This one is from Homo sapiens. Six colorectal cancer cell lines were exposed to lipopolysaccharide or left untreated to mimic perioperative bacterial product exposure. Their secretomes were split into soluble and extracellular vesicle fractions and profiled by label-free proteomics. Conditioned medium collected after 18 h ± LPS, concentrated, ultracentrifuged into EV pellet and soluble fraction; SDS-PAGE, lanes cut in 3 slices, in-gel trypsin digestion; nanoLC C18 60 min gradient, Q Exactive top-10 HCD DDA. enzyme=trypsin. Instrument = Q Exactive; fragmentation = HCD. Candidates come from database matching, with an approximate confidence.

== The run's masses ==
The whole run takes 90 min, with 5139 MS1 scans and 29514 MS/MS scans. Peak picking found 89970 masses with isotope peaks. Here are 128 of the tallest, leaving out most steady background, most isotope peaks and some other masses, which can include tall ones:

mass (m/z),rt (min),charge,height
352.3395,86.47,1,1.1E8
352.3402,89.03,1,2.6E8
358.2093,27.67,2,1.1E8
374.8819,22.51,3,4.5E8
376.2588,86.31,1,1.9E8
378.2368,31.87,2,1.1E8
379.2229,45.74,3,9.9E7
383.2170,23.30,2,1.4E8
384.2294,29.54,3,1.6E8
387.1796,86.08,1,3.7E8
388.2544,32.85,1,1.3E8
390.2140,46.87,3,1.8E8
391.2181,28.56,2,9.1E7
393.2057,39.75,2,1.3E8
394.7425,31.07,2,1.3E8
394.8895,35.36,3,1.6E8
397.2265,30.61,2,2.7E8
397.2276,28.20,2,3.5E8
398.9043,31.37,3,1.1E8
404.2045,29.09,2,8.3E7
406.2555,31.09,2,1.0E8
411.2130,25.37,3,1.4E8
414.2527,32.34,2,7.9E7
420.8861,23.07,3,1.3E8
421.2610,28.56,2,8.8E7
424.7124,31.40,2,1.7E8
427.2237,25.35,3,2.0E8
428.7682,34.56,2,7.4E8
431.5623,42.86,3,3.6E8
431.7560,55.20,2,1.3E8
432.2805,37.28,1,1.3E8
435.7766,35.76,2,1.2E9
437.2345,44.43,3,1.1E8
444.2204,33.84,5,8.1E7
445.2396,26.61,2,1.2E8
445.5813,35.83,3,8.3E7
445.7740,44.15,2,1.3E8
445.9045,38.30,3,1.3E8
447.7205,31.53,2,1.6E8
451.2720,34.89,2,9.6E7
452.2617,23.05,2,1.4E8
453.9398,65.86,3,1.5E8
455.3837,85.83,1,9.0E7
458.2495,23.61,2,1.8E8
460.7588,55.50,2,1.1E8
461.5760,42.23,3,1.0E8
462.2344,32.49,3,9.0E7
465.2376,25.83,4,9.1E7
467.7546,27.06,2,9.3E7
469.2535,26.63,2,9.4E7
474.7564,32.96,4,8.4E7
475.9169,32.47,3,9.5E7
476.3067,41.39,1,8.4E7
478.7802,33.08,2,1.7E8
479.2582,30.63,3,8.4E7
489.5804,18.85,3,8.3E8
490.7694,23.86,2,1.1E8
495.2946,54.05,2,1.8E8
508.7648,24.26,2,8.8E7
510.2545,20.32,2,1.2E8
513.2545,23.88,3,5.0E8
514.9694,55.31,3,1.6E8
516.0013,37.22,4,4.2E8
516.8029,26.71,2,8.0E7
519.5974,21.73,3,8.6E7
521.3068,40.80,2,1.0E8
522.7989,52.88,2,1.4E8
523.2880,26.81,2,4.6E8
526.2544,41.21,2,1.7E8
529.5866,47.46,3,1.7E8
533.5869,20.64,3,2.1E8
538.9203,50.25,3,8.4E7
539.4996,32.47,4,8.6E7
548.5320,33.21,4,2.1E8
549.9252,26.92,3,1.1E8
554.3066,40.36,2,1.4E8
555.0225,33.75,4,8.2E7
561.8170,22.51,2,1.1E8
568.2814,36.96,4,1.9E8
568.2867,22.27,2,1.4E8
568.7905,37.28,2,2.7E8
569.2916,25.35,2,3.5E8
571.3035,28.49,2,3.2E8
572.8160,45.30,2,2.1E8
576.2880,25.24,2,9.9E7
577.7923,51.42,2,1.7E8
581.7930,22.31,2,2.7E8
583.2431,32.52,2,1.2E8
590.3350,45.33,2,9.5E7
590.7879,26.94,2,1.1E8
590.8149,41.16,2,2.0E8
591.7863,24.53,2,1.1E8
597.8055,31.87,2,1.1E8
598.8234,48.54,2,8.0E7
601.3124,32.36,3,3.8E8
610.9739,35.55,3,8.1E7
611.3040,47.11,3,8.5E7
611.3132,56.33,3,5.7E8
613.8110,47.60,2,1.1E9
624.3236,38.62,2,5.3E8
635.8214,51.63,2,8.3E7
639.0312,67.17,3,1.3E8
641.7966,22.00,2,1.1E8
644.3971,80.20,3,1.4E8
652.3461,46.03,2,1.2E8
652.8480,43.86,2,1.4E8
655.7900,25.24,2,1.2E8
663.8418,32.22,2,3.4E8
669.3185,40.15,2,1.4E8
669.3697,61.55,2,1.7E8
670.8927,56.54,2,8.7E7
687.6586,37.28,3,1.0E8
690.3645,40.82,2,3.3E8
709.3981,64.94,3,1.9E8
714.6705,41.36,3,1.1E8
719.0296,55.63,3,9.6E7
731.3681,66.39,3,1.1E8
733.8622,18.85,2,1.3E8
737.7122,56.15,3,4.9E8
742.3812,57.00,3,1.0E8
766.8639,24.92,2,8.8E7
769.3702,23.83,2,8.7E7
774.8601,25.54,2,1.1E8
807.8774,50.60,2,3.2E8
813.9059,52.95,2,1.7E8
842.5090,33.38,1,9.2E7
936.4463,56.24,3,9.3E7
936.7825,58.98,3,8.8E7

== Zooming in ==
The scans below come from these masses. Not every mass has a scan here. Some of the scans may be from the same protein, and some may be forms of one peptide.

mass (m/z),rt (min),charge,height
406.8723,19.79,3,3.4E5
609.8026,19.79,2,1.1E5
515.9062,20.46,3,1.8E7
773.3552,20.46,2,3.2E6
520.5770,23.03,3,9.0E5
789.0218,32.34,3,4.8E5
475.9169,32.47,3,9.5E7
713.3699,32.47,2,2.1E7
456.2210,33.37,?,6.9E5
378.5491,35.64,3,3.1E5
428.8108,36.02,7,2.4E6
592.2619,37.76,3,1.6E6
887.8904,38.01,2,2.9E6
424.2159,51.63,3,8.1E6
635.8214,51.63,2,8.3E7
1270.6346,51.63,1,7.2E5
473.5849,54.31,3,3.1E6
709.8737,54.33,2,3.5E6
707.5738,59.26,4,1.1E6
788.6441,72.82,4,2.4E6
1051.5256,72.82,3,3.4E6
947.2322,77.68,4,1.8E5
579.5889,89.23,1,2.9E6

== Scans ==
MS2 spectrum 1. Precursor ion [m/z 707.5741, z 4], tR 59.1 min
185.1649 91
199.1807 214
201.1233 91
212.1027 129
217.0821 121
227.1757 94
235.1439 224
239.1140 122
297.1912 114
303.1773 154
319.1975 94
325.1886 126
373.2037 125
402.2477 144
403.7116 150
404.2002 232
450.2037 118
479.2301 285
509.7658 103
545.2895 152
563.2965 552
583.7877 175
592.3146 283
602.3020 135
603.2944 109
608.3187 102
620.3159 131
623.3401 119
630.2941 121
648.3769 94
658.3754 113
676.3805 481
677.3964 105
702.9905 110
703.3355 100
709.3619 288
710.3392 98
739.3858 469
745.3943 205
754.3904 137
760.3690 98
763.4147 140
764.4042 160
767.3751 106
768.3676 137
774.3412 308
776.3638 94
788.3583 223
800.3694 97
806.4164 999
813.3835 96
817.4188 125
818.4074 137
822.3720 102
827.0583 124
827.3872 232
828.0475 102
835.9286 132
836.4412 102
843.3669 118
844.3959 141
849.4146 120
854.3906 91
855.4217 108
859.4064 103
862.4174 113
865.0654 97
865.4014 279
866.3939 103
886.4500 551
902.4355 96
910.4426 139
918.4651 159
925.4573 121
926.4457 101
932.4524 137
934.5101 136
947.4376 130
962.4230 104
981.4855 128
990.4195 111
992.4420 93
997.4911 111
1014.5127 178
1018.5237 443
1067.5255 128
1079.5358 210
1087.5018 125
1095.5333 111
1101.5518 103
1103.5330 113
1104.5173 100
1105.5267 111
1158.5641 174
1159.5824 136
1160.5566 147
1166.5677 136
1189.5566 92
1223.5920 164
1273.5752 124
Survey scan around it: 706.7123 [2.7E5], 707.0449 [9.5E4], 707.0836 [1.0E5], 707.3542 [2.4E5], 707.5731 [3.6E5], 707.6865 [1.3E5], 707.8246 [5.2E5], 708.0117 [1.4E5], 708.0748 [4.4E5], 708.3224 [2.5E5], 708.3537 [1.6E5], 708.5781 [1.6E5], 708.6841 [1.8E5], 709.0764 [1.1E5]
ID: KM(+15.99)GAPESGLAEYLFDKHTLGDSDNES [0.30]
Source protein: Ferritin heavy chain (FTH1, P02794), if the peptide is right
What each peak is: 776.3638 = y21+++; 404.2002 = b4; 630.2941 = b6; 774.3412 = b8; 1087.5018 = b11; 813.3835 = b15++; 827.0583 = b23+++; 865.0654 = b24+++; 217.0821 = y2-H2O; 962.4230 = y17-NH3++; 602.3020 = a6; 827.3872 = b23+++ M+1; 865.4014 = b24+++ M+1

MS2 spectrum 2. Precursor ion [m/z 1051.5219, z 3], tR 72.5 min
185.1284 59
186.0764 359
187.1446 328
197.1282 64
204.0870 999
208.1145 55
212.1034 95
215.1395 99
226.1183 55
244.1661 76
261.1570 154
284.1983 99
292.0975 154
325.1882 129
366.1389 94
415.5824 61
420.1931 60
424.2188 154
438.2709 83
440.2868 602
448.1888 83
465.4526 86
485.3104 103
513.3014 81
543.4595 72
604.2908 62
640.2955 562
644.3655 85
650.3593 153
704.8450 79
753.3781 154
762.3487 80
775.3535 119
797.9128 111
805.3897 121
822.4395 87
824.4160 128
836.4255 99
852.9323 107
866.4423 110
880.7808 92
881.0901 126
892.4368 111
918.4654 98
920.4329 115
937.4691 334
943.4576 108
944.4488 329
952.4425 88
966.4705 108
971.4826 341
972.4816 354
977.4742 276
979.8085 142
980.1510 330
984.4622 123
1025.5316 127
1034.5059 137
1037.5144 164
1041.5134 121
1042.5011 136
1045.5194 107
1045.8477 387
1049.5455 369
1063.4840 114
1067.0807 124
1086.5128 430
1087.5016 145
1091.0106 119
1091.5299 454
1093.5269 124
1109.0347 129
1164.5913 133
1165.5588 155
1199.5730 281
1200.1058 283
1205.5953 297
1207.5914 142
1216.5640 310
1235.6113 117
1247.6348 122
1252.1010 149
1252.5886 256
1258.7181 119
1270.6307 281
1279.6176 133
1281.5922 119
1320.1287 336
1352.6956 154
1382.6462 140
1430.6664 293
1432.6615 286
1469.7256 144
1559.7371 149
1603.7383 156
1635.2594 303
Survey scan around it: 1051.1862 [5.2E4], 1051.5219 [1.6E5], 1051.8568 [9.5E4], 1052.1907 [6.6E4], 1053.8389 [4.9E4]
ID: TLAGGIHATDLN(+0.98)DKSVQC(+57.02)ALDFAISEYNK [0.35]; or TLAGGIHATDLNDKSVQ(+0.98)C(+57.02)ALDFAISEYNK [0.30]; or TLAGGIHATDLNDKSVQC(+57.02)ALDFAISEYNK picked at isotope +1 [0.25]
Source protein: Cystatin-D (CST5, P28325)
What each peak is for the leading candidate: 261.1570 = y2; 424.2188 = y3; 640.2955 = y5; 753.3781 = y6; 824.4160 = y7; 971.4826 = y8; 1086.5128 = y9; 1199.5730 = y10; 1270.6307 = y11; 1430.6664 = y12; 1216.5640 = y21++; 1252.1010 = y22++; 1469.7256 = y27++; 215.1395 = b2; 513.3014 = b6; 650.3593 = b7; 822.4395 = b9; 937.4691 = b10; 704.8450 = b14++; 797.9128 = b16++; 977.4742 = b19++; 1091.5299 = b21++; 197.1282 = b2-H2O; 325.1882 = b4-H2O; 852.9323 = b17-H2O++; 187.1446 = a2; 485.3104 = a6; 1045.5194 = p-H2O+++; 1045.8477 = p-NH3+++; 972.4816 = y8 M+1

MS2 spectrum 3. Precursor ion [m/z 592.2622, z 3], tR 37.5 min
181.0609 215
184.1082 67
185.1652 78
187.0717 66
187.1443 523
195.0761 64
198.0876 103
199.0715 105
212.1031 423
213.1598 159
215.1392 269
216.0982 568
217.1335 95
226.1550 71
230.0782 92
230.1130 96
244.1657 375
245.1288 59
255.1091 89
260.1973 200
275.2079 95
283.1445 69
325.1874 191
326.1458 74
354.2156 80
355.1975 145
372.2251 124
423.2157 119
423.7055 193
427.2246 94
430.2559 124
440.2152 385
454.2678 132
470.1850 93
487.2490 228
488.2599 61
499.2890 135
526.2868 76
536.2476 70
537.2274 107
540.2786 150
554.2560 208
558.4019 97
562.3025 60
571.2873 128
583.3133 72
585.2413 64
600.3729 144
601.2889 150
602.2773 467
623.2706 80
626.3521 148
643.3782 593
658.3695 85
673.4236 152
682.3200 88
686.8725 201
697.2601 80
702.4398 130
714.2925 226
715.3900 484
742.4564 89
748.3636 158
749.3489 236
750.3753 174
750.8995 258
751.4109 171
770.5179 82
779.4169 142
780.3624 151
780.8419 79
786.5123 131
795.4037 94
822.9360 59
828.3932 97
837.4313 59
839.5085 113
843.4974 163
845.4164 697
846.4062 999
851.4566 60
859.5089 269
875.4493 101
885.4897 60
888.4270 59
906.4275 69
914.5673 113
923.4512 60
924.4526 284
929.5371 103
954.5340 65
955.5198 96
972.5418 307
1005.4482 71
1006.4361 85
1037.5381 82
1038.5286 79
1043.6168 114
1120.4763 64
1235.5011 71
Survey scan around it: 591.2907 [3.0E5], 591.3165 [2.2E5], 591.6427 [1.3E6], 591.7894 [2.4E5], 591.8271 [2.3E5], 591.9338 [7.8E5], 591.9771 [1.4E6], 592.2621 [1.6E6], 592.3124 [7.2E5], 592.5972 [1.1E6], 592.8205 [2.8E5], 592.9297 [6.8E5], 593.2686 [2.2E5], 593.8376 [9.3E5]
ID: SQPNLDNC(+57.02)PFN(+0.98)DQPK [0.85]; or SQPNLDN(+0.98)C(+57.02)PFNDQPK [0.10]
Source protein: Cystatin-D (CST5, P28325)
What each peak is for the leading candidate: 244.1657 = y2; 372.2251 = y3; 487.2490 = y4; 602.2773 = y5; 749.3489 = y6; 846.4062 = y7; 423.7055 = y7++; 1006.4361 = y8; 1120.4763 = y9; 1235.5011 = y10; 216.0982 = b2; 540.2786 = b5; 226.1550 = y2-H2O; 354.2156 = y3-H2O; 355.1975 = y3-NH3; 828.3932 = y7-H2O; 198.0876 = b2-H2O; 199.0715 = b2-NH3; 325.1874 = int. PNL; 440.2152 = int. PNLD; 554.2560 = int. PNLDN; 714.2925 = int. PNLDNC(+57.02)

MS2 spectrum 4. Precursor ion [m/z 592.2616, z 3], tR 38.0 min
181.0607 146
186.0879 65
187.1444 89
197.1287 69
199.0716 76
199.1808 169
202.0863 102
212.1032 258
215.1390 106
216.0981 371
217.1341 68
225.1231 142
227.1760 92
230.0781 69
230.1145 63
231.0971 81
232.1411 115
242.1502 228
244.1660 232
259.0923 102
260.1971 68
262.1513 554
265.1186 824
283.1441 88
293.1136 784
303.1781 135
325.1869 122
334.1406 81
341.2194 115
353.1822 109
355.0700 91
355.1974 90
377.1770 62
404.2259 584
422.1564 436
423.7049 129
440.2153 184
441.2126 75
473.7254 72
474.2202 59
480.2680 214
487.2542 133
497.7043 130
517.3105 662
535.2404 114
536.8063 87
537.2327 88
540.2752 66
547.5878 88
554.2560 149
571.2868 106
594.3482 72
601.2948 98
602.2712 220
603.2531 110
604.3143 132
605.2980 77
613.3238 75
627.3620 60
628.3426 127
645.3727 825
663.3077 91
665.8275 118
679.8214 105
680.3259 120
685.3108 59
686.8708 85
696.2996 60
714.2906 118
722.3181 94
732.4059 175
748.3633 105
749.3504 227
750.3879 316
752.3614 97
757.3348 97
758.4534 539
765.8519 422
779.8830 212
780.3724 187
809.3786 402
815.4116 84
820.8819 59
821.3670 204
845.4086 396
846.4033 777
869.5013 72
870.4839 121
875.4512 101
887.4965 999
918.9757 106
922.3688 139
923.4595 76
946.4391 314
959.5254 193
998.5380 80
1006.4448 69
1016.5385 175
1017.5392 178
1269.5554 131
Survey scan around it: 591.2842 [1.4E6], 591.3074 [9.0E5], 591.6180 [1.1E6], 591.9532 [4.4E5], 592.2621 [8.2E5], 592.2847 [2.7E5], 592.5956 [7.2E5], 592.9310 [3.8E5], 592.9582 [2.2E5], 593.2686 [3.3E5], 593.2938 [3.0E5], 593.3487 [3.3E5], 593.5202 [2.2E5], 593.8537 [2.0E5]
The same precursor as scan 3. The peaks in common include scan 3's b5, y2, y4, y5, y6, y7, y7++ and y8.
ID: SQPNLDNC(+57.02)PFN(+0.98)DQPK [0.85]
Source protein: Cystatin-D (CST5, P28325)
What each peak is: 244.1660 = y2; 487.2542 = y4; 602.2712 = y5; 749.3504 = y6; 846.4033 = y7; 423.7049 = y7++; 1006.4448 = y8; 216.0981 = b2; 540.2752 = b5; 355.1974 = y3-NH3; 199.0716 = b2-NH3

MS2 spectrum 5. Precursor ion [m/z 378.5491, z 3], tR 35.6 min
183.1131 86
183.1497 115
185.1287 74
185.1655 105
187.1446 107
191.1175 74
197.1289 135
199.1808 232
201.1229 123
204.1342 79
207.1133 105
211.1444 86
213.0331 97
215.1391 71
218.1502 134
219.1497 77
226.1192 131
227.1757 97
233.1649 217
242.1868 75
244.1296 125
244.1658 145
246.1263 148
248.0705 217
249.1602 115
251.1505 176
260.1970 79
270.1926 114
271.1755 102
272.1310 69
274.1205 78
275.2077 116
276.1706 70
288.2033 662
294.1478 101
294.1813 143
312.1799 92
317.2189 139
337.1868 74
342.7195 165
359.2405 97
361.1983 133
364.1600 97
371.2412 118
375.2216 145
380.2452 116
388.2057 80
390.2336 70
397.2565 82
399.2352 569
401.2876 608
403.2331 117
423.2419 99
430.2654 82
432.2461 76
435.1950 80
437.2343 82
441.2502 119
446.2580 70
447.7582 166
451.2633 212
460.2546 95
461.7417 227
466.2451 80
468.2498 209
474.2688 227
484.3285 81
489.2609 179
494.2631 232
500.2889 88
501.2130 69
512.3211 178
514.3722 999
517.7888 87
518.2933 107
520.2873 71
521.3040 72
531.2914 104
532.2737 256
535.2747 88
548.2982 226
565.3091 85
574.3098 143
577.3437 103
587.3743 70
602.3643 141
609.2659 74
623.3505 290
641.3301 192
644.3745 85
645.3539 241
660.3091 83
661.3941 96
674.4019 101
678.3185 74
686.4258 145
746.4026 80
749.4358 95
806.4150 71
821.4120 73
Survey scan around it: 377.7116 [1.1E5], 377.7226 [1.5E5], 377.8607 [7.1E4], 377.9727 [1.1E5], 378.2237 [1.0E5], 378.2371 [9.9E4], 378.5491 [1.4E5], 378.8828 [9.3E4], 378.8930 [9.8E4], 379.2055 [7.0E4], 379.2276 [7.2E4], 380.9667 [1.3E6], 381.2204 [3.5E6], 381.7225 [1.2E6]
ID: VVGEFKDALR [0.90]
Source protein: Autophagy-related protein 101 (ATG101, Q9BSB4)
What each peak is: 288.2033 = y2; 359.2405 = y3; 474.2688 = y4; 602.3643 = y5; 749.4358 = y6; 375.2216 = y6++; 468.2498 = y8++; 517.7888 = y9++; 532.2737 = b5; 388.2057 = b7++; 270.1926 = y2-H2O; 271.1755 = y2-NH3; 518.2933 = y9++ M+1

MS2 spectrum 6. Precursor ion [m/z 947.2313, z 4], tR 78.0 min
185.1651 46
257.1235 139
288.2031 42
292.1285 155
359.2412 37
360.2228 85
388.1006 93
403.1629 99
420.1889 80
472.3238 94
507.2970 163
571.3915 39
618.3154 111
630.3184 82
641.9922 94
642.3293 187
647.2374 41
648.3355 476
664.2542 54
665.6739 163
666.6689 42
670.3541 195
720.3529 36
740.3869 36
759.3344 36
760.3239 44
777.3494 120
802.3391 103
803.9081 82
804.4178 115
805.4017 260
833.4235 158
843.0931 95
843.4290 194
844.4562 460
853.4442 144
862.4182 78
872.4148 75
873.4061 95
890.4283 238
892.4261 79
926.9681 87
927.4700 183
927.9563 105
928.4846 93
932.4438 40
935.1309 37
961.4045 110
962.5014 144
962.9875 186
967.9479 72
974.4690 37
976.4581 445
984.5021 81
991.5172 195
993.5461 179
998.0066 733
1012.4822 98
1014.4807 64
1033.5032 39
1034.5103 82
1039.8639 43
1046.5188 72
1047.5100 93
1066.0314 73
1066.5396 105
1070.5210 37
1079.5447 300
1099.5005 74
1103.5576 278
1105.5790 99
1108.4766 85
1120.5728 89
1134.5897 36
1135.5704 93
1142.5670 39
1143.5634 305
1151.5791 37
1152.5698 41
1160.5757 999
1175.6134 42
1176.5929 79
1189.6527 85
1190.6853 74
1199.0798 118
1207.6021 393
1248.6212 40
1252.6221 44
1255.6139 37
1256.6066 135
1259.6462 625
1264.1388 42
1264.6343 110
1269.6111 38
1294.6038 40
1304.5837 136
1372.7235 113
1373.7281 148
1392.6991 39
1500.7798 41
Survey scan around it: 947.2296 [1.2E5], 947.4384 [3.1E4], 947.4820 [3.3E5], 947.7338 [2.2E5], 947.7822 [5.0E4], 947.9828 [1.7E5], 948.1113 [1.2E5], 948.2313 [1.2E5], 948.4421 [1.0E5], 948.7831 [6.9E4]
ID: VINKDEYYSRPLQVM(+15.99)AAYQQIVGGVNYYFNVK [0.99]
Source protein: Cystatin-D (CST5, P28325)
What each peak is: 360.2228 = y3; 507.2970 = y4; 670.3541 = y5; 833.4235 = y6; 1046.5188 = y8; 1103.5576 = y9; 1160.5757 = y10; 1259.6462 = y11; 630.3184 = y11++; 1372.7235 = y12; 1500.7798 = y13; 862.4182 = b7; 803.9081 = b13++; 853.4442 = b14++; 926.9681 = b15++; 618.3154 = b15+++; 962.5014 = b16++; 641.9922 = b16+++; 998.0066 = b17++; 665.6739 = b17+++; 1079.5447 = b18++; 1143.5634 = b19++; 1207.6021 = b20++; 805.4017 = b20+++; 1264.1388 = b21++; 843.0931 = b21+++; 844.4562 = b14-H2O++; 1070.5210 = b18-H2O++; 1199.0798 = b20-NH3++; 1255.6139 = b21-NH3++; 185.1651 = a2; 257.1235 = int. QQ; 292.1285 = int. YQ; 420.1889 = int. YQQ; 642.3293 = b16+++ M+1; 843.4290 = b21+++ M+1; 927.4700 = b15++ M+1; 1264.6343 = b21++ M+1; 1373.7281 = y12 M+1

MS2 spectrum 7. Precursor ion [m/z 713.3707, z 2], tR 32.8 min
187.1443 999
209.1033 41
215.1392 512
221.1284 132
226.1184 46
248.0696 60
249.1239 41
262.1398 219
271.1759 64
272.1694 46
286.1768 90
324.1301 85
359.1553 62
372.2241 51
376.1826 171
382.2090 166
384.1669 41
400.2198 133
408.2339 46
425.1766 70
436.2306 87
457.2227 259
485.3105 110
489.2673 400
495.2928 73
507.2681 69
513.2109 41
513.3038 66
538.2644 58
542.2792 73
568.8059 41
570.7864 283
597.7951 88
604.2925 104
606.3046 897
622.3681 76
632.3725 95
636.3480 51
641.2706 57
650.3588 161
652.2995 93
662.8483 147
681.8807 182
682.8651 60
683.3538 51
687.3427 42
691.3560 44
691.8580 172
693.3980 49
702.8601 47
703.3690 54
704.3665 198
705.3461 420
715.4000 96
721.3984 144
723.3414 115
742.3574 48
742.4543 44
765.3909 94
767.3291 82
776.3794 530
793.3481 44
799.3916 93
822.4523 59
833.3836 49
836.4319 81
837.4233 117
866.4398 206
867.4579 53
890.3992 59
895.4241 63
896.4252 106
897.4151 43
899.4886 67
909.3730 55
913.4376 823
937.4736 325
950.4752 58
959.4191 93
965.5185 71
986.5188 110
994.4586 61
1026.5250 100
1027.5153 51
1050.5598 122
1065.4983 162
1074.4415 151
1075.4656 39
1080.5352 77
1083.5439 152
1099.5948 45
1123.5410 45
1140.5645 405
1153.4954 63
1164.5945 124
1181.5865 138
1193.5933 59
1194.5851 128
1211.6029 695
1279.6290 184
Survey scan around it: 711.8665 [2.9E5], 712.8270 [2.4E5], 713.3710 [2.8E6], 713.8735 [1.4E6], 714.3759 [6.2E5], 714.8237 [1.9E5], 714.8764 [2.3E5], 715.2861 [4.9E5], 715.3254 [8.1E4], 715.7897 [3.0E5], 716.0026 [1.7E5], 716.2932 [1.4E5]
ID: TLAGGIHATDLNDK [0.99]
Source protein: Cystatin-D (CST5, P28325)
What each peak is: 262.1398 = y2; 376.1826 = y3; 489.2673 = y4; 604.2925 = y5; 705.3461 = y6; 776.3794 = y7; 913.4376 = y8; 457.2227 = y8++; 1026.5250 = y9; 1083.5439 = y10; 542.2792 = y10++; 1140.5645 = y11; 570.7864 = y11++; 1211.6029 = y12; 606.3046 = y12++; 662.8483 = y13++; 215.1392 = b2; 286.1768 = b3; 400.2198 = b5; 513.3038 = b6; 650.3588 = b7; 721.3984 = b8; 822.4523 = b9; 937.4736 = b10; 1050.5598 = b11; 1164.5945 = b12; 1279.6290 = b13; 359.1553 = y3-NH3; 895.4241 = y8-H2O; 1123.5410 = y11-NH3; 1193.5933 = y12-H2O; 1194.5851 = y12-NH3; 597.7951 = y12-NH3++; 382.2090 = b5-H2O; 495.2928 = b6-H2O; 187.1443 = a2; 372.2241 = a5; 485.3105 = a6; 622.3681 = a7; 704.3665 = p-H2O++; 209.1033 = int. HA; 425.1766 = int. HATD

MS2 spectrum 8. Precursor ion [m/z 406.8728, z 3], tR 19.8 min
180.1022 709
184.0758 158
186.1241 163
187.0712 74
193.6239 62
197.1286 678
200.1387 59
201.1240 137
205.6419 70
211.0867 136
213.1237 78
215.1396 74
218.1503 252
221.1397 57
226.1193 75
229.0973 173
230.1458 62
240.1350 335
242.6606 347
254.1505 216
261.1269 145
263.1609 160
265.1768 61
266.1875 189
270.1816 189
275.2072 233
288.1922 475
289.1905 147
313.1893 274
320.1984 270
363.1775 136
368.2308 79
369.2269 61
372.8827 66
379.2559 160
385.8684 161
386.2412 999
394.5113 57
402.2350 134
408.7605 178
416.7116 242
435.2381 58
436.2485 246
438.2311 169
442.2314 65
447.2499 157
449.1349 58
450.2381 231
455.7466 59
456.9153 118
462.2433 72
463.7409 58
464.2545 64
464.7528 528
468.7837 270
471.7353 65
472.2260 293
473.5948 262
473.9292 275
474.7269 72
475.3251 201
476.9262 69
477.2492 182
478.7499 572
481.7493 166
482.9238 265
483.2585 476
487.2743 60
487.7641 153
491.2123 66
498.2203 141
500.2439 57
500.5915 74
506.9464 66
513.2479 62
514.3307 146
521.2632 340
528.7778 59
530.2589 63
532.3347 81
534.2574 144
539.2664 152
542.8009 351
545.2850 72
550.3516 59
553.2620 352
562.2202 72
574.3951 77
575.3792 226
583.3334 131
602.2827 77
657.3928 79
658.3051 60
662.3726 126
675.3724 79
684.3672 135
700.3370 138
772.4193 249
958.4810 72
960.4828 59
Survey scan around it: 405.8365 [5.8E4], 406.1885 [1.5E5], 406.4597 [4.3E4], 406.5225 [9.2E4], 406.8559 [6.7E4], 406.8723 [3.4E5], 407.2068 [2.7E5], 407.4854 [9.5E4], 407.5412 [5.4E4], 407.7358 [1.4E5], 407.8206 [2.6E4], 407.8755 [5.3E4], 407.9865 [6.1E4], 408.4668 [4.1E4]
ID: LM(+15.99)GEDE(+14.02)KPAAK [0.90]
Source protein: Prefoldin subunit 2 (PFDN2, Q9UHV9)
What each peak is: 218.1503 = y2; 289.1905 = y3; 386.2412 = y4; 193.6239 = y4++; 514.3307 = y5; 657.3928 = y6; 772.4193 = y7; 958.4810 = y9; 553.2620 = y10++; 261.1269 = b2; 562.2202 = b5; 200.1387 = y2-H2O; 201.1240 = y2-NH3; 368.2308 = y4-H2O; 320.1984 = y6-H2O++; 442.2314 = y8-H2O++; 521.2632 = y10-CH4SO++; 197.1286 = b2-CH4SO; 254.1505 = b3-CH4SO; 498.2203 = b5-CH4SO

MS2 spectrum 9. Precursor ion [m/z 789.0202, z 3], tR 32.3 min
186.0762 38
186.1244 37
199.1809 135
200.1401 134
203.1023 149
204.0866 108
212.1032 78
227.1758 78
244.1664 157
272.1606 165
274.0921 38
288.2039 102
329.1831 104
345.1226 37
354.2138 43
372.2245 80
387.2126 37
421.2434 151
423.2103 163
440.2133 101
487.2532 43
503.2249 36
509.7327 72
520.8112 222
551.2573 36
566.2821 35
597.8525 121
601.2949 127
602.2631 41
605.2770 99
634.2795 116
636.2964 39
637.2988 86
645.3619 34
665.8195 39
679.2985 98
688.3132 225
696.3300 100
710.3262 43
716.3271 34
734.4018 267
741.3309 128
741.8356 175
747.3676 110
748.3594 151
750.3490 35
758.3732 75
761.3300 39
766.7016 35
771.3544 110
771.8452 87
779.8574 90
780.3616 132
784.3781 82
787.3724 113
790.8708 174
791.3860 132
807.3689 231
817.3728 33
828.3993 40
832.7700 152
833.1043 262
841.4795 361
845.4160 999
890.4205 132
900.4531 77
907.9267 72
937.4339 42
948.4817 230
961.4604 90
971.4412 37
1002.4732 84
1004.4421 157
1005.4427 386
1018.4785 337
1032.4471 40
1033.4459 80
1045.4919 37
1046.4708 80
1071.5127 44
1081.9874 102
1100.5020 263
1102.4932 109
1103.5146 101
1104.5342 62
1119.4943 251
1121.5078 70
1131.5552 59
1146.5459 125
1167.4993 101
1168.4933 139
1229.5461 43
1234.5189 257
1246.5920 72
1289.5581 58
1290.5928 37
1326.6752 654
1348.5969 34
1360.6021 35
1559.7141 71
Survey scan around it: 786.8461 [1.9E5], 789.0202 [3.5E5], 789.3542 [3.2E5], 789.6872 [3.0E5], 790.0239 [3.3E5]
Relative to scan 3, this peptide measures about 590.27 Da heavier. Shared peaks include that scan's y2, y3 and y4.
ID: TTC(+57.02)TKSQPNLDNC(+57.02)PFNDQPK [0.99]
Source protein: Cystatin-D (CST5, P28325)
What each peak is: 244.1664 = y2; 372.2245 = y3; 487.2532 = y4; 601.2949 = y5; 748.3594 = y6; 845.4160 = y7; 423.2103 = y7++; 1005.4427 = y8; 503.2249 = y8++; 1119.4943 = y9; 1234.5189 = y10; 779.8574 = y13++; 1081.9874 = y18++; 203.1023 = b2; 679.2985 = b6; 807.3689 = b7; 1018.4785 = b9; 509.7327 = b9++; 1131.5552 = b10; 566.2821 = b10++; 1246.5920 = b11; 1360.6021 = b12; 354.2138 = y3-H2O; 828.3993 = y7-NH3; 345.1226 = b3-H2O; 1229.5461 = b11-NH3; 440.2133 = int. PNLD; 780.3616 = y13++ M+1

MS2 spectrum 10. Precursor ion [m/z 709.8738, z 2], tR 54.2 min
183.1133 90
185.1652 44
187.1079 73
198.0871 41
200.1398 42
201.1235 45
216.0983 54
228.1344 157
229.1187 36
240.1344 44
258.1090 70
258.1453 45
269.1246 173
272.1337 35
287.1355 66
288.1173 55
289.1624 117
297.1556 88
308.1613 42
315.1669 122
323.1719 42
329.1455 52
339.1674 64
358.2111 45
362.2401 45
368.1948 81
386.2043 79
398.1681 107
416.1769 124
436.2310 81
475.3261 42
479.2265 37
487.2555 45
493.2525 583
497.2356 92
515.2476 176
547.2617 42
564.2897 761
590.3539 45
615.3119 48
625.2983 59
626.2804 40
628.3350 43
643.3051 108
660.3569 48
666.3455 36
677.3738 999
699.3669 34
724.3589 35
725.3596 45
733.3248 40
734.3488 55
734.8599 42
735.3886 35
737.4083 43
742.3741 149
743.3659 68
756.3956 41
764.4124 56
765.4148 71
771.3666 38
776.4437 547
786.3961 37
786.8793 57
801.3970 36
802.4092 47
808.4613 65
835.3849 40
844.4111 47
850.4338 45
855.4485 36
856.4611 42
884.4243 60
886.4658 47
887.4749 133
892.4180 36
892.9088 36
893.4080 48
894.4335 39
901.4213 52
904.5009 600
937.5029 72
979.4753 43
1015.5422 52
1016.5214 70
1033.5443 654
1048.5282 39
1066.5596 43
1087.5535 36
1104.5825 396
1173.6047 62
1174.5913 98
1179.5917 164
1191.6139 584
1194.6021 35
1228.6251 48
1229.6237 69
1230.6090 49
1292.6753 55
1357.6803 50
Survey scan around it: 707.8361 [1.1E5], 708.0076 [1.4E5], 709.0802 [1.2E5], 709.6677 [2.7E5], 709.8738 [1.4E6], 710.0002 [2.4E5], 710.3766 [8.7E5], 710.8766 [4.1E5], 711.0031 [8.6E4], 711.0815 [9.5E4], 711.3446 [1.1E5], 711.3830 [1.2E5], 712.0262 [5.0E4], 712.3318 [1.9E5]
ID: GAVSAEQVIAGFNR [0.99]
Source protein: Prefoldin subunit 2 (PFDN2, Q9UHV9)
What each peak is: 289.1624 = y2; 436.2310 = y3; 493.2525 = y4; 564.2897 = y5; 677.3738 = y6; 776.4437 = y7; 904.5009 = y8; 1033.5443 = y9; 1104.5825 = y10; 1191.6139 = y11; 228.1344 = b3; 315.1669 = b4; 386.2043 = b5; 515.2476 = b6; 643.3051 = b7; 742.3741 = b8; 272.1337 = y2-NH3; 547.2617 = y5-NH3; 887.4749 = y8-NH3; 1015.5422 = y9-H2O; 1016.5214 = y9-NH3; 1087.5535 = y10-NH3; 1173.6047 = y11-H2O; 1174.5913 = y11-NH3; 297.1556 = b4-H2O; 368.1948 = b5-H2O; 497.2356 = b6-H2O; 625.2983 = b7-H2O; 626.2804 = b7-NH3; 724.3589 = b8-H2O; 200.1398 = a3; 358.2111 = a5; 487.2555 = a6; 615.3119 = a7; 187.1079 = int. VS; 240.1344 = int. AVS-H2O; 258.1090 = int. EQ; 258.1453 = int. AVS; 288.1173 = int. SAE; 329.1455 = int. AEQ; 416.1769 = int. SAEQ

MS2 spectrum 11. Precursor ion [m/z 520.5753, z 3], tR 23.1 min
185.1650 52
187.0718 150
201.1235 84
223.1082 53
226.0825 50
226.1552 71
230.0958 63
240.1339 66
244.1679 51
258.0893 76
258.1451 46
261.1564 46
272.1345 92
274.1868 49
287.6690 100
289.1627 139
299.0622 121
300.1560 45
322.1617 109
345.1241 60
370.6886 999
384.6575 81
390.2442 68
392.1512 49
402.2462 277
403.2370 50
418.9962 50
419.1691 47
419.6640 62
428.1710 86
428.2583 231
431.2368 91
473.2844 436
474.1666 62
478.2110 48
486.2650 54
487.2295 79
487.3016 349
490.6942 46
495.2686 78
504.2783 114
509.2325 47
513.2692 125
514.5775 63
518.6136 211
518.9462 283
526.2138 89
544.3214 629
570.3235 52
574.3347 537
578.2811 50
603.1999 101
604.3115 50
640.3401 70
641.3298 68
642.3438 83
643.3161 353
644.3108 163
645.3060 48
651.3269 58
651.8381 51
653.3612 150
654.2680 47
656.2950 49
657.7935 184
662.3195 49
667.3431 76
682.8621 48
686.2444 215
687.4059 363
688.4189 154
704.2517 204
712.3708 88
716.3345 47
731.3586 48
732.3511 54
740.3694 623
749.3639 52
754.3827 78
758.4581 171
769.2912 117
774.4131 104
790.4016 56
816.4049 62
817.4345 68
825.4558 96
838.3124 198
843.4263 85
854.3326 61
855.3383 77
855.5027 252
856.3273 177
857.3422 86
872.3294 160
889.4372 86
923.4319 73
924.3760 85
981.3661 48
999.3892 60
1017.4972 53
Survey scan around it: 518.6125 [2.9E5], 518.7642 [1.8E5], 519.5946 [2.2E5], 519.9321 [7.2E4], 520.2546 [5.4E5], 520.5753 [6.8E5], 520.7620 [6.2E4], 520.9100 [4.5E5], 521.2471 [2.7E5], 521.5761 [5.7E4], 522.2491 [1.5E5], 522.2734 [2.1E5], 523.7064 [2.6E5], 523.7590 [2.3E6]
ID: QNYHQDSE(+14.02)AAINR [0.90]
Source protein: Ferritin heavy chain (FTH1, P02794)
What each peak is: 289.1627 = y2; 402.2462 = y3; 473.2844 = y4; 544.3214 = y5; 774.4131 = y7; 889.4372 = y8; 1017.4972 = y9; 716.3345 = y12++; 272.1345 = y2-NH3; 226.0825 = b2-NH3; 654.2680 = b5-NH3; 769.2912 = b6-NH3; 384.6575 = b6-H2O++; 855.3383 = b7-H2O; 856.3273 = b7-NH3; 428.1710 = b7-H2O++; 999.3892 = b8-NH3; 514.5775 = p-H2O+++

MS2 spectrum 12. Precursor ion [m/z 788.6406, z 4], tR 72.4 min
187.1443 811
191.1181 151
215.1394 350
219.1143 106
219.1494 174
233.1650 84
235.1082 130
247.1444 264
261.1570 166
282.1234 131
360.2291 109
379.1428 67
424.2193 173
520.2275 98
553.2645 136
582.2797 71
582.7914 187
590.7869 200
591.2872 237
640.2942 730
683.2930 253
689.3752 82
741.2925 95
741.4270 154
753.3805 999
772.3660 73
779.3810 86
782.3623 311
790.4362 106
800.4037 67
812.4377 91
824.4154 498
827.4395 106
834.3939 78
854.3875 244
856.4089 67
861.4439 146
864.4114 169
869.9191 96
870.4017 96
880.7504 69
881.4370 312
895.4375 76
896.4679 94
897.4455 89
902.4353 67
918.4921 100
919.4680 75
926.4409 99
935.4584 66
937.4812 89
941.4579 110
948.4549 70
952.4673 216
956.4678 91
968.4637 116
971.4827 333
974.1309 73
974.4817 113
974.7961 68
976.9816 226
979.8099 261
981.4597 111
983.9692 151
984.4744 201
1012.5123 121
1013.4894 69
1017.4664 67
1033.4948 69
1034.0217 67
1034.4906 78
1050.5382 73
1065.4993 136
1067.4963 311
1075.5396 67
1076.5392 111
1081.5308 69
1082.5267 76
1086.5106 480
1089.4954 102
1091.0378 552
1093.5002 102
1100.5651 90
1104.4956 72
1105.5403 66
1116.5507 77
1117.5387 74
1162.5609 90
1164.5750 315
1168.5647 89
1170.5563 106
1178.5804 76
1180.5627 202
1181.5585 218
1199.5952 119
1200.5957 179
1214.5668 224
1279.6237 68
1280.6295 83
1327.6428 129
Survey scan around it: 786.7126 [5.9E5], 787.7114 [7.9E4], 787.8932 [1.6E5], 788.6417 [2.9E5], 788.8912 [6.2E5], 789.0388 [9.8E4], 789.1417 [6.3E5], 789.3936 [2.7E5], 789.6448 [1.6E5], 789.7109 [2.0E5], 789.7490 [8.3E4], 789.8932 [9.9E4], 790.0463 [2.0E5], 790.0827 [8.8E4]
Against scan 7, this peptide measures about 1725.81 Da heavier. The peaks in common include scan 7's b2, b10 and b13.
ID: TLAGGIHATDLNDKSVQC(+57.02)ALDFAISEYNK [0.99]
Source protein: Cystatin-D (CST5, P28325)
What each peak is: 261.1570 = y2; 424.2193 = y3; 553.2645 = y4; 640.2942 = y5; 753.3805 = y6; 824.4154 = y7; 971.4827 = y8; 1086.5106 = y9; 1199.5952 = y10; 979.8099 = y27+++; 215.1394 = b2; 937.4812 = b10; 1279.6237 = b13; 861.4439 = b17++; 941.4579 = b18++; 976.9816 = b19++; 1091.0378 = b21++; 1164.5750 = b22++; 800.4037 = b23+++; 591.2872 = y10-H2O++; 864.4114 = y15-NH3++; 919.4680 = b10-H2O; 968.4637 = b19-NH3++; 1082.5267 = b21-NH3++; 187.1443 = a2; 191.1181 = int. FA-CO; 219.1143 = int. FA; 1280.6295 = b13 M+1

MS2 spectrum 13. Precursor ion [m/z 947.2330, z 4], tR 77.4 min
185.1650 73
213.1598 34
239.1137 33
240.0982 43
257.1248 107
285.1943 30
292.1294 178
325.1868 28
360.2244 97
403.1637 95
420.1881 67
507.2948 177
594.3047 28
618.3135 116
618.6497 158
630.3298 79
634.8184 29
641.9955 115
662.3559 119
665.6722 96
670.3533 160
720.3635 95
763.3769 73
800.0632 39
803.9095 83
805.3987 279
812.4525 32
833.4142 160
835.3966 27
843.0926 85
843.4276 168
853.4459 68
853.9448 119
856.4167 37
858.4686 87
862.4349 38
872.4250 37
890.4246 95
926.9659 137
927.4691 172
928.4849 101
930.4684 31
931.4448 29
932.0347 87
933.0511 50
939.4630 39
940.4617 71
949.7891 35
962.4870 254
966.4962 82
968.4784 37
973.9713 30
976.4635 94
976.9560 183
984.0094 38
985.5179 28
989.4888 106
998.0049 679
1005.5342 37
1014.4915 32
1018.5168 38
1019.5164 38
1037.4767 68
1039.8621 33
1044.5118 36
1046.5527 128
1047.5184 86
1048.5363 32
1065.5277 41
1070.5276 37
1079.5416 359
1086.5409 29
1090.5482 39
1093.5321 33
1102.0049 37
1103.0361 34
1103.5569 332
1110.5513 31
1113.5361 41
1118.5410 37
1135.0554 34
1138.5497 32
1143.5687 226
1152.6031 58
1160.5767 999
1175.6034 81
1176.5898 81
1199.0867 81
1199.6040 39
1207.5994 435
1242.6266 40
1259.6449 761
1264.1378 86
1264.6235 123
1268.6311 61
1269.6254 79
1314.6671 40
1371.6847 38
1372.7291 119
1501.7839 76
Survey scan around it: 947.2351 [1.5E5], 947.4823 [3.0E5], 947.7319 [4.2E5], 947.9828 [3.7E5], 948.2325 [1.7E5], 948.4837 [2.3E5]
Same precursor as scan 6. Shared peaks include scan 6's y4, y5, y6, y9, y10, y11, y11++ and y12.
ID: VINKDEYYSRPLQVM(+15.99)AAYQQIVGGVNYYFNVK [0.99]
Source protein: Cystatin-D (CST5, P28325)
What each peak is: 360.2244 = y3; 507.2948 = y4; 670.3533 = y5; 833.4142 = y6; 1103.5569 = y9; 1160.5767 = y10; 1259.6449 = y11; 630.3298 = y11++; 1372.7291 = y12; 1090.5482 = y19++; 213.1598 = b2; 862.4349 = b7; 1268.6311 = b10; 634.8184 = b10++; 803.9095 = b13++; 853.4459 = b14++; 926.9659 = b15++; 618.3135 = b15+++; 962.4870 = b16++; 641.9955 = b16+++; 998.0049 = b17++; 665.6722 = b17+++; 1079.5416 = b18++; 1143.5687 = b19++; 1207.5994 = b20++; 805.3987 = b20+++; 1264.1378 = b21++; 843.0926 = b21+++; 1086.5409 = y9-NH3; 1242.6266 = y11-NH3; 989.4888 = b17-NH3++; 1070.5276 = b18-H2O++; 1135.0554 = b19-NH3++; 1199.0867 = b20-NH3++; 185.1650 = a2; 257.1248 = int. QQ; 292.1294 = int. YQ; 420.1881 = int. YQQ; 618.6497 = b15+++ M+1; 843.4276 = b21+++ M+1; 853.9448 = b14++ M+1; 927.4691 = b15++ M+1; 1269.6254 = b10 M+1

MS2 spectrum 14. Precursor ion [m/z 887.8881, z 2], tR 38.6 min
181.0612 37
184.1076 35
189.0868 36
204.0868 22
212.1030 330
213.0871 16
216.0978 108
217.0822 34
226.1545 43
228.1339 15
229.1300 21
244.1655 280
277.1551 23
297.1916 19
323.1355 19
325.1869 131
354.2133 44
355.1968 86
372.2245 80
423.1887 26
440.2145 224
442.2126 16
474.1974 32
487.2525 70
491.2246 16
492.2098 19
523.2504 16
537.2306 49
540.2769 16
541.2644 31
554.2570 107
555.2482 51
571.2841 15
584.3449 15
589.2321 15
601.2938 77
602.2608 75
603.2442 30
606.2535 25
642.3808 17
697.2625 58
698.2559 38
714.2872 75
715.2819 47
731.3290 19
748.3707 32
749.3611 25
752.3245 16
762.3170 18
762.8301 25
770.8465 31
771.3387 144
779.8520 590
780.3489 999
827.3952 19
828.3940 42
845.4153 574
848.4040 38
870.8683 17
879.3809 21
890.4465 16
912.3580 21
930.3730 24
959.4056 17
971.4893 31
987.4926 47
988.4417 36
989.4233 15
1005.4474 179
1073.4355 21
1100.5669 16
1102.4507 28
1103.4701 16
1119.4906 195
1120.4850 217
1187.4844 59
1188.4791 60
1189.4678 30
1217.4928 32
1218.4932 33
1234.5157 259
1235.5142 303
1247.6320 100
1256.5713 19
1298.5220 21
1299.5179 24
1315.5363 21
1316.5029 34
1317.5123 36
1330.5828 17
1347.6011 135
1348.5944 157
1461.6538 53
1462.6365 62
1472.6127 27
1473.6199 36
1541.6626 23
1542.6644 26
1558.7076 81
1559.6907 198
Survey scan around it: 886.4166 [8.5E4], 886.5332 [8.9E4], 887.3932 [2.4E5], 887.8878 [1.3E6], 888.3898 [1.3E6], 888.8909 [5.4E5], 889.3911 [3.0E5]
Same neutral mass as scan 4, in a different charge state. A modification may sit on another residue here, which would move the fragments between the two sites. Shared peaks include that scan's b2, y2 and y4.
ID: SQPN(+0.98)LDNC(+57.02)PFNDQPK [0.60]; or SQ(+0.98)PNLDNC(+57.02)PFNDQPK [0.25]; or SQPNLDN(+0.98)C(+57.02)PFNDQPK [0.10]
Source protein: Cystatin-D (CST5, P28325)
What each peak is for the leading candidate: 244.1655 = y2; 372.2245 = y3; 487.2525 = y4; 601.2938 = y5; 748.3707 = y6; 845.4153 = y7; 1005.4474 = y8; 1119.4906 = y9; 1234.5157 = y10; 1347.6011 = y11; 1462.6365 = y12; 1559.6907 = y13; 780.3489 = y13++; 216.0978 = b2; 541.2644 = b5; 930.3730 = b8; 226.1545 = y2-H2O; 354.2133 = y3-H2O; 355.1968 = y3-NH3; 731.3290 = y6-NH3; 828.3940 = y7-NH3; 1102.4507 = y9-NH3; 1217.4928 = y10-NH3; 1330.5828 = y11-NH3; 1541.6626 = y13-H2O; 1542.6644 = y13-NH3; 771.3387 = y13-H2O++; 523.2504 = b5-H2O; 752.3245 = b7-H2O; 912.3580 = b8-H2O; 879.3809 = p-NH3++; 213.0871 = int. PN(+0.98); 474.1974 = int. PFND; 602.2608 = int. PFNDQ; 1120.4850 = y9 M+1; 1218.4932 = y10-NH3 M+1; 1235.5142 = y10 M+1; 1348.5944 = y11 M+1

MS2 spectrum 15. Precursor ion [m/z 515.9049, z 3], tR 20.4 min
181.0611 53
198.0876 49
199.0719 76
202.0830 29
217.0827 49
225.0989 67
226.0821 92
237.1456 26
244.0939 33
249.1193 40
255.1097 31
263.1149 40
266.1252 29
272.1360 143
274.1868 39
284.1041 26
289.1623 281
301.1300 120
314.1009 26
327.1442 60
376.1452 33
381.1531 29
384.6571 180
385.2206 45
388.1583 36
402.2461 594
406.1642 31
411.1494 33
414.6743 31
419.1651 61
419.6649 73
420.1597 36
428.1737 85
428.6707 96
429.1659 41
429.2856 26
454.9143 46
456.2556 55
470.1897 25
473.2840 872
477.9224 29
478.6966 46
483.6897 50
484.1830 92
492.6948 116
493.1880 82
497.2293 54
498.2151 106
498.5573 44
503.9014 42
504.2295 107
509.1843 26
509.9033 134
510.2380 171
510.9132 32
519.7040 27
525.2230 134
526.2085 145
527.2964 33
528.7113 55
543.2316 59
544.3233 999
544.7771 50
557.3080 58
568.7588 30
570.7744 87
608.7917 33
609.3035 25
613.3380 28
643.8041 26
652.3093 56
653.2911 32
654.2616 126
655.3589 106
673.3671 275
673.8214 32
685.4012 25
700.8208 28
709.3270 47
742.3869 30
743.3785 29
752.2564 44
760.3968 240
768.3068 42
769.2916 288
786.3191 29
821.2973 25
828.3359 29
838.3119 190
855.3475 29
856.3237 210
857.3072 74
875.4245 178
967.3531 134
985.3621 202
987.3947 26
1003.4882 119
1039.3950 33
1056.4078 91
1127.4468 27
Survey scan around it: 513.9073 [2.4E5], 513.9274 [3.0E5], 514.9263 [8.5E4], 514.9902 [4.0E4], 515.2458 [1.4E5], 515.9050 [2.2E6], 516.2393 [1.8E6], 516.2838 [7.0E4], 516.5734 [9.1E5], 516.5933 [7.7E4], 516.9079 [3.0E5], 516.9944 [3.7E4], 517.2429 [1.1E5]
Compared with scan 11, this peptide measures about 14.01 Da lighter. The peaks in common include scan 11's y2, y3, y4 and y5. Shifted by that mass, divided by the ion's charge: scan 11's y7 to 760.3968, y8 to 875.4245, y9 to 1003.4882, y12++ to 709.3270.
ID: QNYHQDSEAAINR [0.99]
Source protein: Ferritin heavy chain (FTH1, P02794)
What each peak is: 289.1623 = y2; 402.2461 = y3; 473.2840 = y4; 237.1456 = y4++; 544.3233 = y5; 673.3671 = y6; 760.3968 = y7; 875.4245 = y8; 1003.4882 = y9; 570.7744 = y10++; 652.3093 = y11++; 709.3270 = y12++; 543.2316 = b4; 786.3191 = b6; 272.1360 = y2-NH3; 385.2206 = y3-NH3; 456.2556 = y4-NH3; 527.2964 = y5-NH3; 655.3589 = y6-H2O; 742.3869 = y7-H2O; 700.8208 = y12-NH3++; 225.0989 = b2-H2O; 226.0821 = b2-NH3; 388.1583 = b3-H2O; 525.2230 = b4-H2O; 526.2085 = b4-NH3; 263.1149 = b4-H2O++; 654.2616 = b5-NH3; 327.1442 = b5-H2O++; 768.3068 = b6-H2O; 769.2916 = b6-NH3; 384.6571 = b6-H2O++; 855.3475 = b7-H2O; 856.3237 = b7-NH3; 428.1737 = b7-H2O++; 985.3621 = b8-NH3; 492.6948 = b8-H2O++; 493.1880 = b8-NH3++; 1056.4078 = b9-NH3; 528.7113 = b9-NH3++; 1127.4468 = b10-NH3; 509.9033 = p-H2O+++; 199.0719 = int. SE-H2O; 217.0827 = int. SE; 244.0939 = int. QD; 266.1252 = int. HQ; 301.1300 = int. YH; 381.1531 = int. HQD; 510.2380 = p-H2O+++ M+1

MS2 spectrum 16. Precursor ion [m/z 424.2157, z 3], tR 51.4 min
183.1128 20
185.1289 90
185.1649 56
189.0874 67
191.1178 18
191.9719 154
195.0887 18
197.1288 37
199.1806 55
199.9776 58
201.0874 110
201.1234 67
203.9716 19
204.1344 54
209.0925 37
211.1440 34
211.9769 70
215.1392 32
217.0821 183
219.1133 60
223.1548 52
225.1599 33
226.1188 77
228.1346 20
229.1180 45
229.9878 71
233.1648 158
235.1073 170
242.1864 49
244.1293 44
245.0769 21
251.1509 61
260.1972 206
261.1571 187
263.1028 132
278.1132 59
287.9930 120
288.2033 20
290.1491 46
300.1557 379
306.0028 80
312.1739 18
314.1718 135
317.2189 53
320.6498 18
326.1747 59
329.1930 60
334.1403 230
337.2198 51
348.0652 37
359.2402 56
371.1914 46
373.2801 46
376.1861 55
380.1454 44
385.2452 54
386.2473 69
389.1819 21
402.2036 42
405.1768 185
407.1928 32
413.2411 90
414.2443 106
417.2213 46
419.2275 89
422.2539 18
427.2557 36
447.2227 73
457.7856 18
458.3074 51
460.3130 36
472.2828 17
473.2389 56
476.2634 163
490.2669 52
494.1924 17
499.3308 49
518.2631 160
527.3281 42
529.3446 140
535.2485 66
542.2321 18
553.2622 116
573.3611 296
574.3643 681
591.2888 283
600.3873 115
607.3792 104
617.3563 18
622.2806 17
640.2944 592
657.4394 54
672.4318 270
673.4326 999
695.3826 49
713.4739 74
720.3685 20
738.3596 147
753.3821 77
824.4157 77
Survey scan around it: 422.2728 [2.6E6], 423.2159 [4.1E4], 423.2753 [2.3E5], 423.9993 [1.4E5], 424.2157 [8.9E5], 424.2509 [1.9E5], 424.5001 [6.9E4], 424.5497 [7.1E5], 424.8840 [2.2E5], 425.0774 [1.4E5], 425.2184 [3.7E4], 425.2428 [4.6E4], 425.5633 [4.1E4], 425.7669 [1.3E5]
Against scan 12, the neutral mass is about 1880.91 Da lighter. Shared peaks include that scan's y2, y4, y5, y6 and y7.
ID: ALDFAISEYNK [0.99]
Source protein: Cystatin-D (CST5, P28325)
What each peak is: 261.1571 = y2; 553.2622 = y4; 640.2944 = y5; 320.6498 = y5++; 753.3821 = y6; 824.4157 = y7; 185.1289 = b2; 300.1557 = b3; 447.2227 = b4; 518.2631 = b5; 244.1293 = y2-NH3; 407.1928 = y3-NH3; 535.2485 = y4-H2O; 622.2806 = y5-H2O; 591.2888 = y10-H2O++; 419.2275 = a4; 490.2669 = a5; 334.1403 = int. DFA; 376.1861 = int. LDF; 380.1454 = int. SEY; 494.1924 = int. SEYN

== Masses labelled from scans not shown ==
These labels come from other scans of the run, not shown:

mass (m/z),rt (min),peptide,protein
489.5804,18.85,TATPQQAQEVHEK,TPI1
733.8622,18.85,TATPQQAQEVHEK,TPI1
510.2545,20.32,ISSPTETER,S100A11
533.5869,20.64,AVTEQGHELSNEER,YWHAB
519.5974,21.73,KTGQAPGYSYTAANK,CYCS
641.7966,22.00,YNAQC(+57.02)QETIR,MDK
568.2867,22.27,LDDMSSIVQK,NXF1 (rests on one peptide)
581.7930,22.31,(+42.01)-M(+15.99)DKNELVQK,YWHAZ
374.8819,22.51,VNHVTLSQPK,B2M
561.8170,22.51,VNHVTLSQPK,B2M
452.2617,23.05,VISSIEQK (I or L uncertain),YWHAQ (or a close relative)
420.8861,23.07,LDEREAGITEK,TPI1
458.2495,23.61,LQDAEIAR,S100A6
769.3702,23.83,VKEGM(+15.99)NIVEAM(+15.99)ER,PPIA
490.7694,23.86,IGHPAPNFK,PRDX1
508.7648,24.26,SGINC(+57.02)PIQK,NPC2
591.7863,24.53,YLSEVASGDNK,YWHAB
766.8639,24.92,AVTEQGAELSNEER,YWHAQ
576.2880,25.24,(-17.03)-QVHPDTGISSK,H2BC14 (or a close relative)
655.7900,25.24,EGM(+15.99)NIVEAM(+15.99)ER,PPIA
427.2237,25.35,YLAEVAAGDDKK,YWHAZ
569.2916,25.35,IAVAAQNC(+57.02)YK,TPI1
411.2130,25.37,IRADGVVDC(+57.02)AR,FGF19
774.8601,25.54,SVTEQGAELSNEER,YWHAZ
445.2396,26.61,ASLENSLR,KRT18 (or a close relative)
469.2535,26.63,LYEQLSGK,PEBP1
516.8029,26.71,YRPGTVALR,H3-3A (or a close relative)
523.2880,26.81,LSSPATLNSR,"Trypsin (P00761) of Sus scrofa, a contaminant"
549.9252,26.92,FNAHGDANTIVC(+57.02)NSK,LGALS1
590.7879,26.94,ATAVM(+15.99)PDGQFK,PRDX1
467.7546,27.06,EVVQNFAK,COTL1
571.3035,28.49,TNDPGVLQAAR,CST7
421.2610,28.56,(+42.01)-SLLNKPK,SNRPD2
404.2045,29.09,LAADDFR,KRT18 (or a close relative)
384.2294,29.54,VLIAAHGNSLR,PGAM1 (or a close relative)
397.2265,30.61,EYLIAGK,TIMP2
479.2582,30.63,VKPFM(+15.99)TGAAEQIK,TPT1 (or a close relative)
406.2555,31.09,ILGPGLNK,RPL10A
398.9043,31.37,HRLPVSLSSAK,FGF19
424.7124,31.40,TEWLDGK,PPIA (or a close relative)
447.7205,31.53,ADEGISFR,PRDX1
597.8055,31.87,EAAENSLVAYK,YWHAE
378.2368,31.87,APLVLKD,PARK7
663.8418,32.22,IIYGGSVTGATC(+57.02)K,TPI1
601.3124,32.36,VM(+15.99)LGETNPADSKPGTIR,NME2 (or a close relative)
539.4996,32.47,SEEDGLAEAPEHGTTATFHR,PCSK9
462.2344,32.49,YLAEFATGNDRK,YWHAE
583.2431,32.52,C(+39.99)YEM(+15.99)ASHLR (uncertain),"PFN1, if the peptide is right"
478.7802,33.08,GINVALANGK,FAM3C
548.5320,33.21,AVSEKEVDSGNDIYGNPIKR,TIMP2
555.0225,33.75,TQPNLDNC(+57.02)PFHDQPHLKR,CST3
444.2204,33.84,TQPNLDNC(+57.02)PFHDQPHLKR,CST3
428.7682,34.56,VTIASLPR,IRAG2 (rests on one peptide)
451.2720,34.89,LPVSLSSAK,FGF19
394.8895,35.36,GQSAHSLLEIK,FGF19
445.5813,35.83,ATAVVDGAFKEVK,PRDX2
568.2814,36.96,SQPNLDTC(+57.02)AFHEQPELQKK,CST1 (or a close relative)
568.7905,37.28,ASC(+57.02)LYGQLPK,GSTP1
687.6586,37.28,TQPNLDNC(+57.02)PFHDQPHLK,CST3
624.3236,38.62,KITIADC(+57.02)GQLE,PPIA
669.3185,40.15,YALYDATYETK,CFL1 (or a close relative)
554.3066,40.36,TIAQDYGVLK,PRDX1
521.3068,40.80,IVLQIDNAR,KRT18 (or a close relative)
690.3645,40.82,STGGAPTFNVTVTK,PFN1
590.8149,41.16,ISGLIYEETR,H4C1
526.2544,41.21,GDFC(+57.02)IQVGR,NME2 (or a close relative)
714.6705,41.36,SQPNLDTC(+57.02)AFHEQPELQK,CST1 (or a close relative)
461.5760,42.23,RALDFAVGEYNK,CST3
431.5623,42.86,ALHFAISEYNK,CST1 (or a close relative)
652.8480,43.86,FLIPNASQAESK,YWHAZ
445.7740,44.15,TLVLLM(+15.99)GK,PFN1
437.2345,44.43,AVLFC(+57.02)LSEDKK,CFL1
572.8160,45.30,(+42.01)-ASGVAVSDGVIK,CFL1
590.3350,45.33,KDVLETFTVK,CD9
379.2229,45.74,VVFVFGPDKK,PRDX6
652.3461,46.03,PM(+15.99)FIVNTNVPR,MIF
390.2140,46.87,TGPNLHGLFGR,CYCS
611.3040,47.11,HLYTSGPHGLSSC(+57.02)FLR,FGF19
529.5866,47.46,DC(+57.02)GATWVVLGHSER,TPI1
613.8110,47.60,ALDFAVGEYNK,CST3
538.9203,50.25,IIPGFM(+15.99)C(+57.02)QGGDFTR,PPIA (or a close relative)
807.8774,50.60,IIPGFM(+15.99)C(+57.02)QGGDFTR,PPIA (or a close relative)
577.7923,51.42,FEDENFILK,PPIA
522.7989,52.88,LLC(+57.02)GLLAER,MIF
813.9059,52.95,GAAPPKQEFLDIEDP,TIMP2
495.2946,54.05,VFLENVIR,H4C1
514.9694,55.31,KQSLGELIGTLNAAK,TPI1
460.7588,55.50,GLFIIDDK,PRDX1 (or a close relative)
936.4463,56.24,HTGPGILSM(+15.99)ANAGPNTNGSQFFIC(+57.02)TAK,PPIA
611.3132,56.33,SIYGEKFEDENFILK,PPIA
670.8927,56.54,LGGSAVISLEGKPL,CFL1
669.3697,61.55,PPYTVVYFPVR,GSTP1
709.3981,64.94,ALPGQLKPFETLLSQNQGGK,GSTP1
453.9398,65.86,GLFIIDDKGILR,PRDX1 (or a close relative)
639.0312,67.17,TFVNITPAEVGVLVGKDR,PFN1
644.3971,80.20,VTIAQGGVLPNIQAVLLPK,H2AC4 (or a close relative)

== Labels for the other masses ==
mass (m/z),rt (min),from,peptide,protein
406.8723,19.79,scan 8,LM(+15.99)GEDE(+14.02)KPAAK,PFDN2
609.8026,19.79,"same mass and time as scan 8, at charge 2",LM(+15.99)GEDE(+14.02)KPAAK,PFDN2
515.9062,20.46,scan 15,QNYHQDSEAAINR,FTH1
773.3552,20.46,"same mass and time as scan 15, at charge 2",QNYHQDSEAAINR,FTH1
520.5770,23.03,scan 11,QNYHQDSE(+14.02)AAINR,FTH1
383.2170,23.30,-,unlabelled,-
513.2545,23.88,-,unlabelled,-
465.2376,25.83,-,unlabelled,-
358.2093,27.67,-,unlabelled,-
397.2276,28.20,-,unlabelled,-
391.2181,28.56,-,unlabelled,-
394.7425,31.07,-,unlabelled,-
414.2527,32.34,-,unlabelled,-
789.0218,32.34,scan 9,TTC(+57.02)TKSQPNLDNC(+57.02)PFNDQPK,CST5
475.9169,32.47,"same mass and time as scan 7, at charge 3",TLAGGIHATDLNDK,CST5
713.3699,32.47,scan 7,TLAGGIHATDLNDK,CST5
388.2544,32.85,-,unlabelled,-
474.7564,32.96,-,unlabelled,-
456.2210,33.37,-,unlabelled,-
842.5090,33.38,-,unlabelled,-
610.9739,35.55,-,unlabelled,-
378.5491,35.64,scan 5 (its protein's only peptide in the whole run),VVGEFKDALR,ATG101 (rests on one peptide)
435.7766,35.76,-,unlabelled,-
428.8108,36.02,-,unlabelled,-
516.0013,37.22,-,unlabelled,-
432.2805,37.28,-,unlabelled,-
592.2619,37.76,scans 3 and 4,SQPNLDNC(+57.02)PFN(+0.98)DQPK (site uncertain),CST5
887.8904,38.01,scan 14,SQPN(+0.98)LDNC(+57.02)PFNDQPK (site uncertain),CST5
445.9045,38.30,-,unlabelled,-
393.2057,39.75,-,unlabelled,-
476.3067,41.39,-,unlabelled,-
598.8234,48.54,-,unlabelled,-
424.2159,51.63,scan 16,ALDFAISEYNK,CST5
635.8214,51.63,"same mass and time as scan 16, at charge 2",ALDFAISEYNK,CST5
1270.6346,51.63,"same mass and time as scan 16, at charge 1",ALDFAISEYNK,CST5
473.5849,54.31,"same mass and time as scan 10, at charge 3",GAVSAEQVIAGFNR,PFDN2
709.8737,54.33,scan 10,GAVSAEQVIAGFNR,PFDN2
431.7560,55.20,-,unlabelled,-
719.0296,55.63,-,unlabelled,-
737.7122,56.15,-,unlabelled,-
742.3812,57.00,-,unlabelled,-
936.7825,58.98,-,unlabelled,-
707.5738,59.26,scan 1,KM(+15.99)GAPESGLAEYLFDKHTLGDSDNES (only a guess),"FTH1, if the peptide is right"
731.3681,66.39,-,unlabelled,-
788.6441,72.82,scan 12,TLAGGIHATDLNDKSVQC(+57.02)ALDFAISEYNK,CST5
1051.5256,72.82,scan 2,TLAGGIHATDLN(+0.98)DKSVQC(+57.02)ALDFAISEYNK (uncertain),CST5
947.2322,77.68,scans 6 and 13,VINKDEYYSRPLQVM(+15.99)AAYQQIVGGVNYYFNVK,CST5
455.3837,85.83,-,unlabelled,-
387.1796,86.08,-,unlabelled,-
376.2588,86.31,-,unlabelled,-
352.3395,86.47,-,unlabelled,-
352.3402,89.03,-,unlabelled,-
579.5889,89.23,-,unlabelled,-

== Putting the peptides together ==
- Scans 2, 3, 4, 6, 7, 9, 12, 13, 14 and 16: 6 peptides of Cystatin-D (CST5, P28325). These scans cover residues 29-89 and 93-112 of its 142 residues.
- Scans 8 and 10: 2 peptides of Prefoldin subunit 2 (PFDN2, Q9UHV9). These scans cover residues 19-32 and 126-136 of its 154 residues.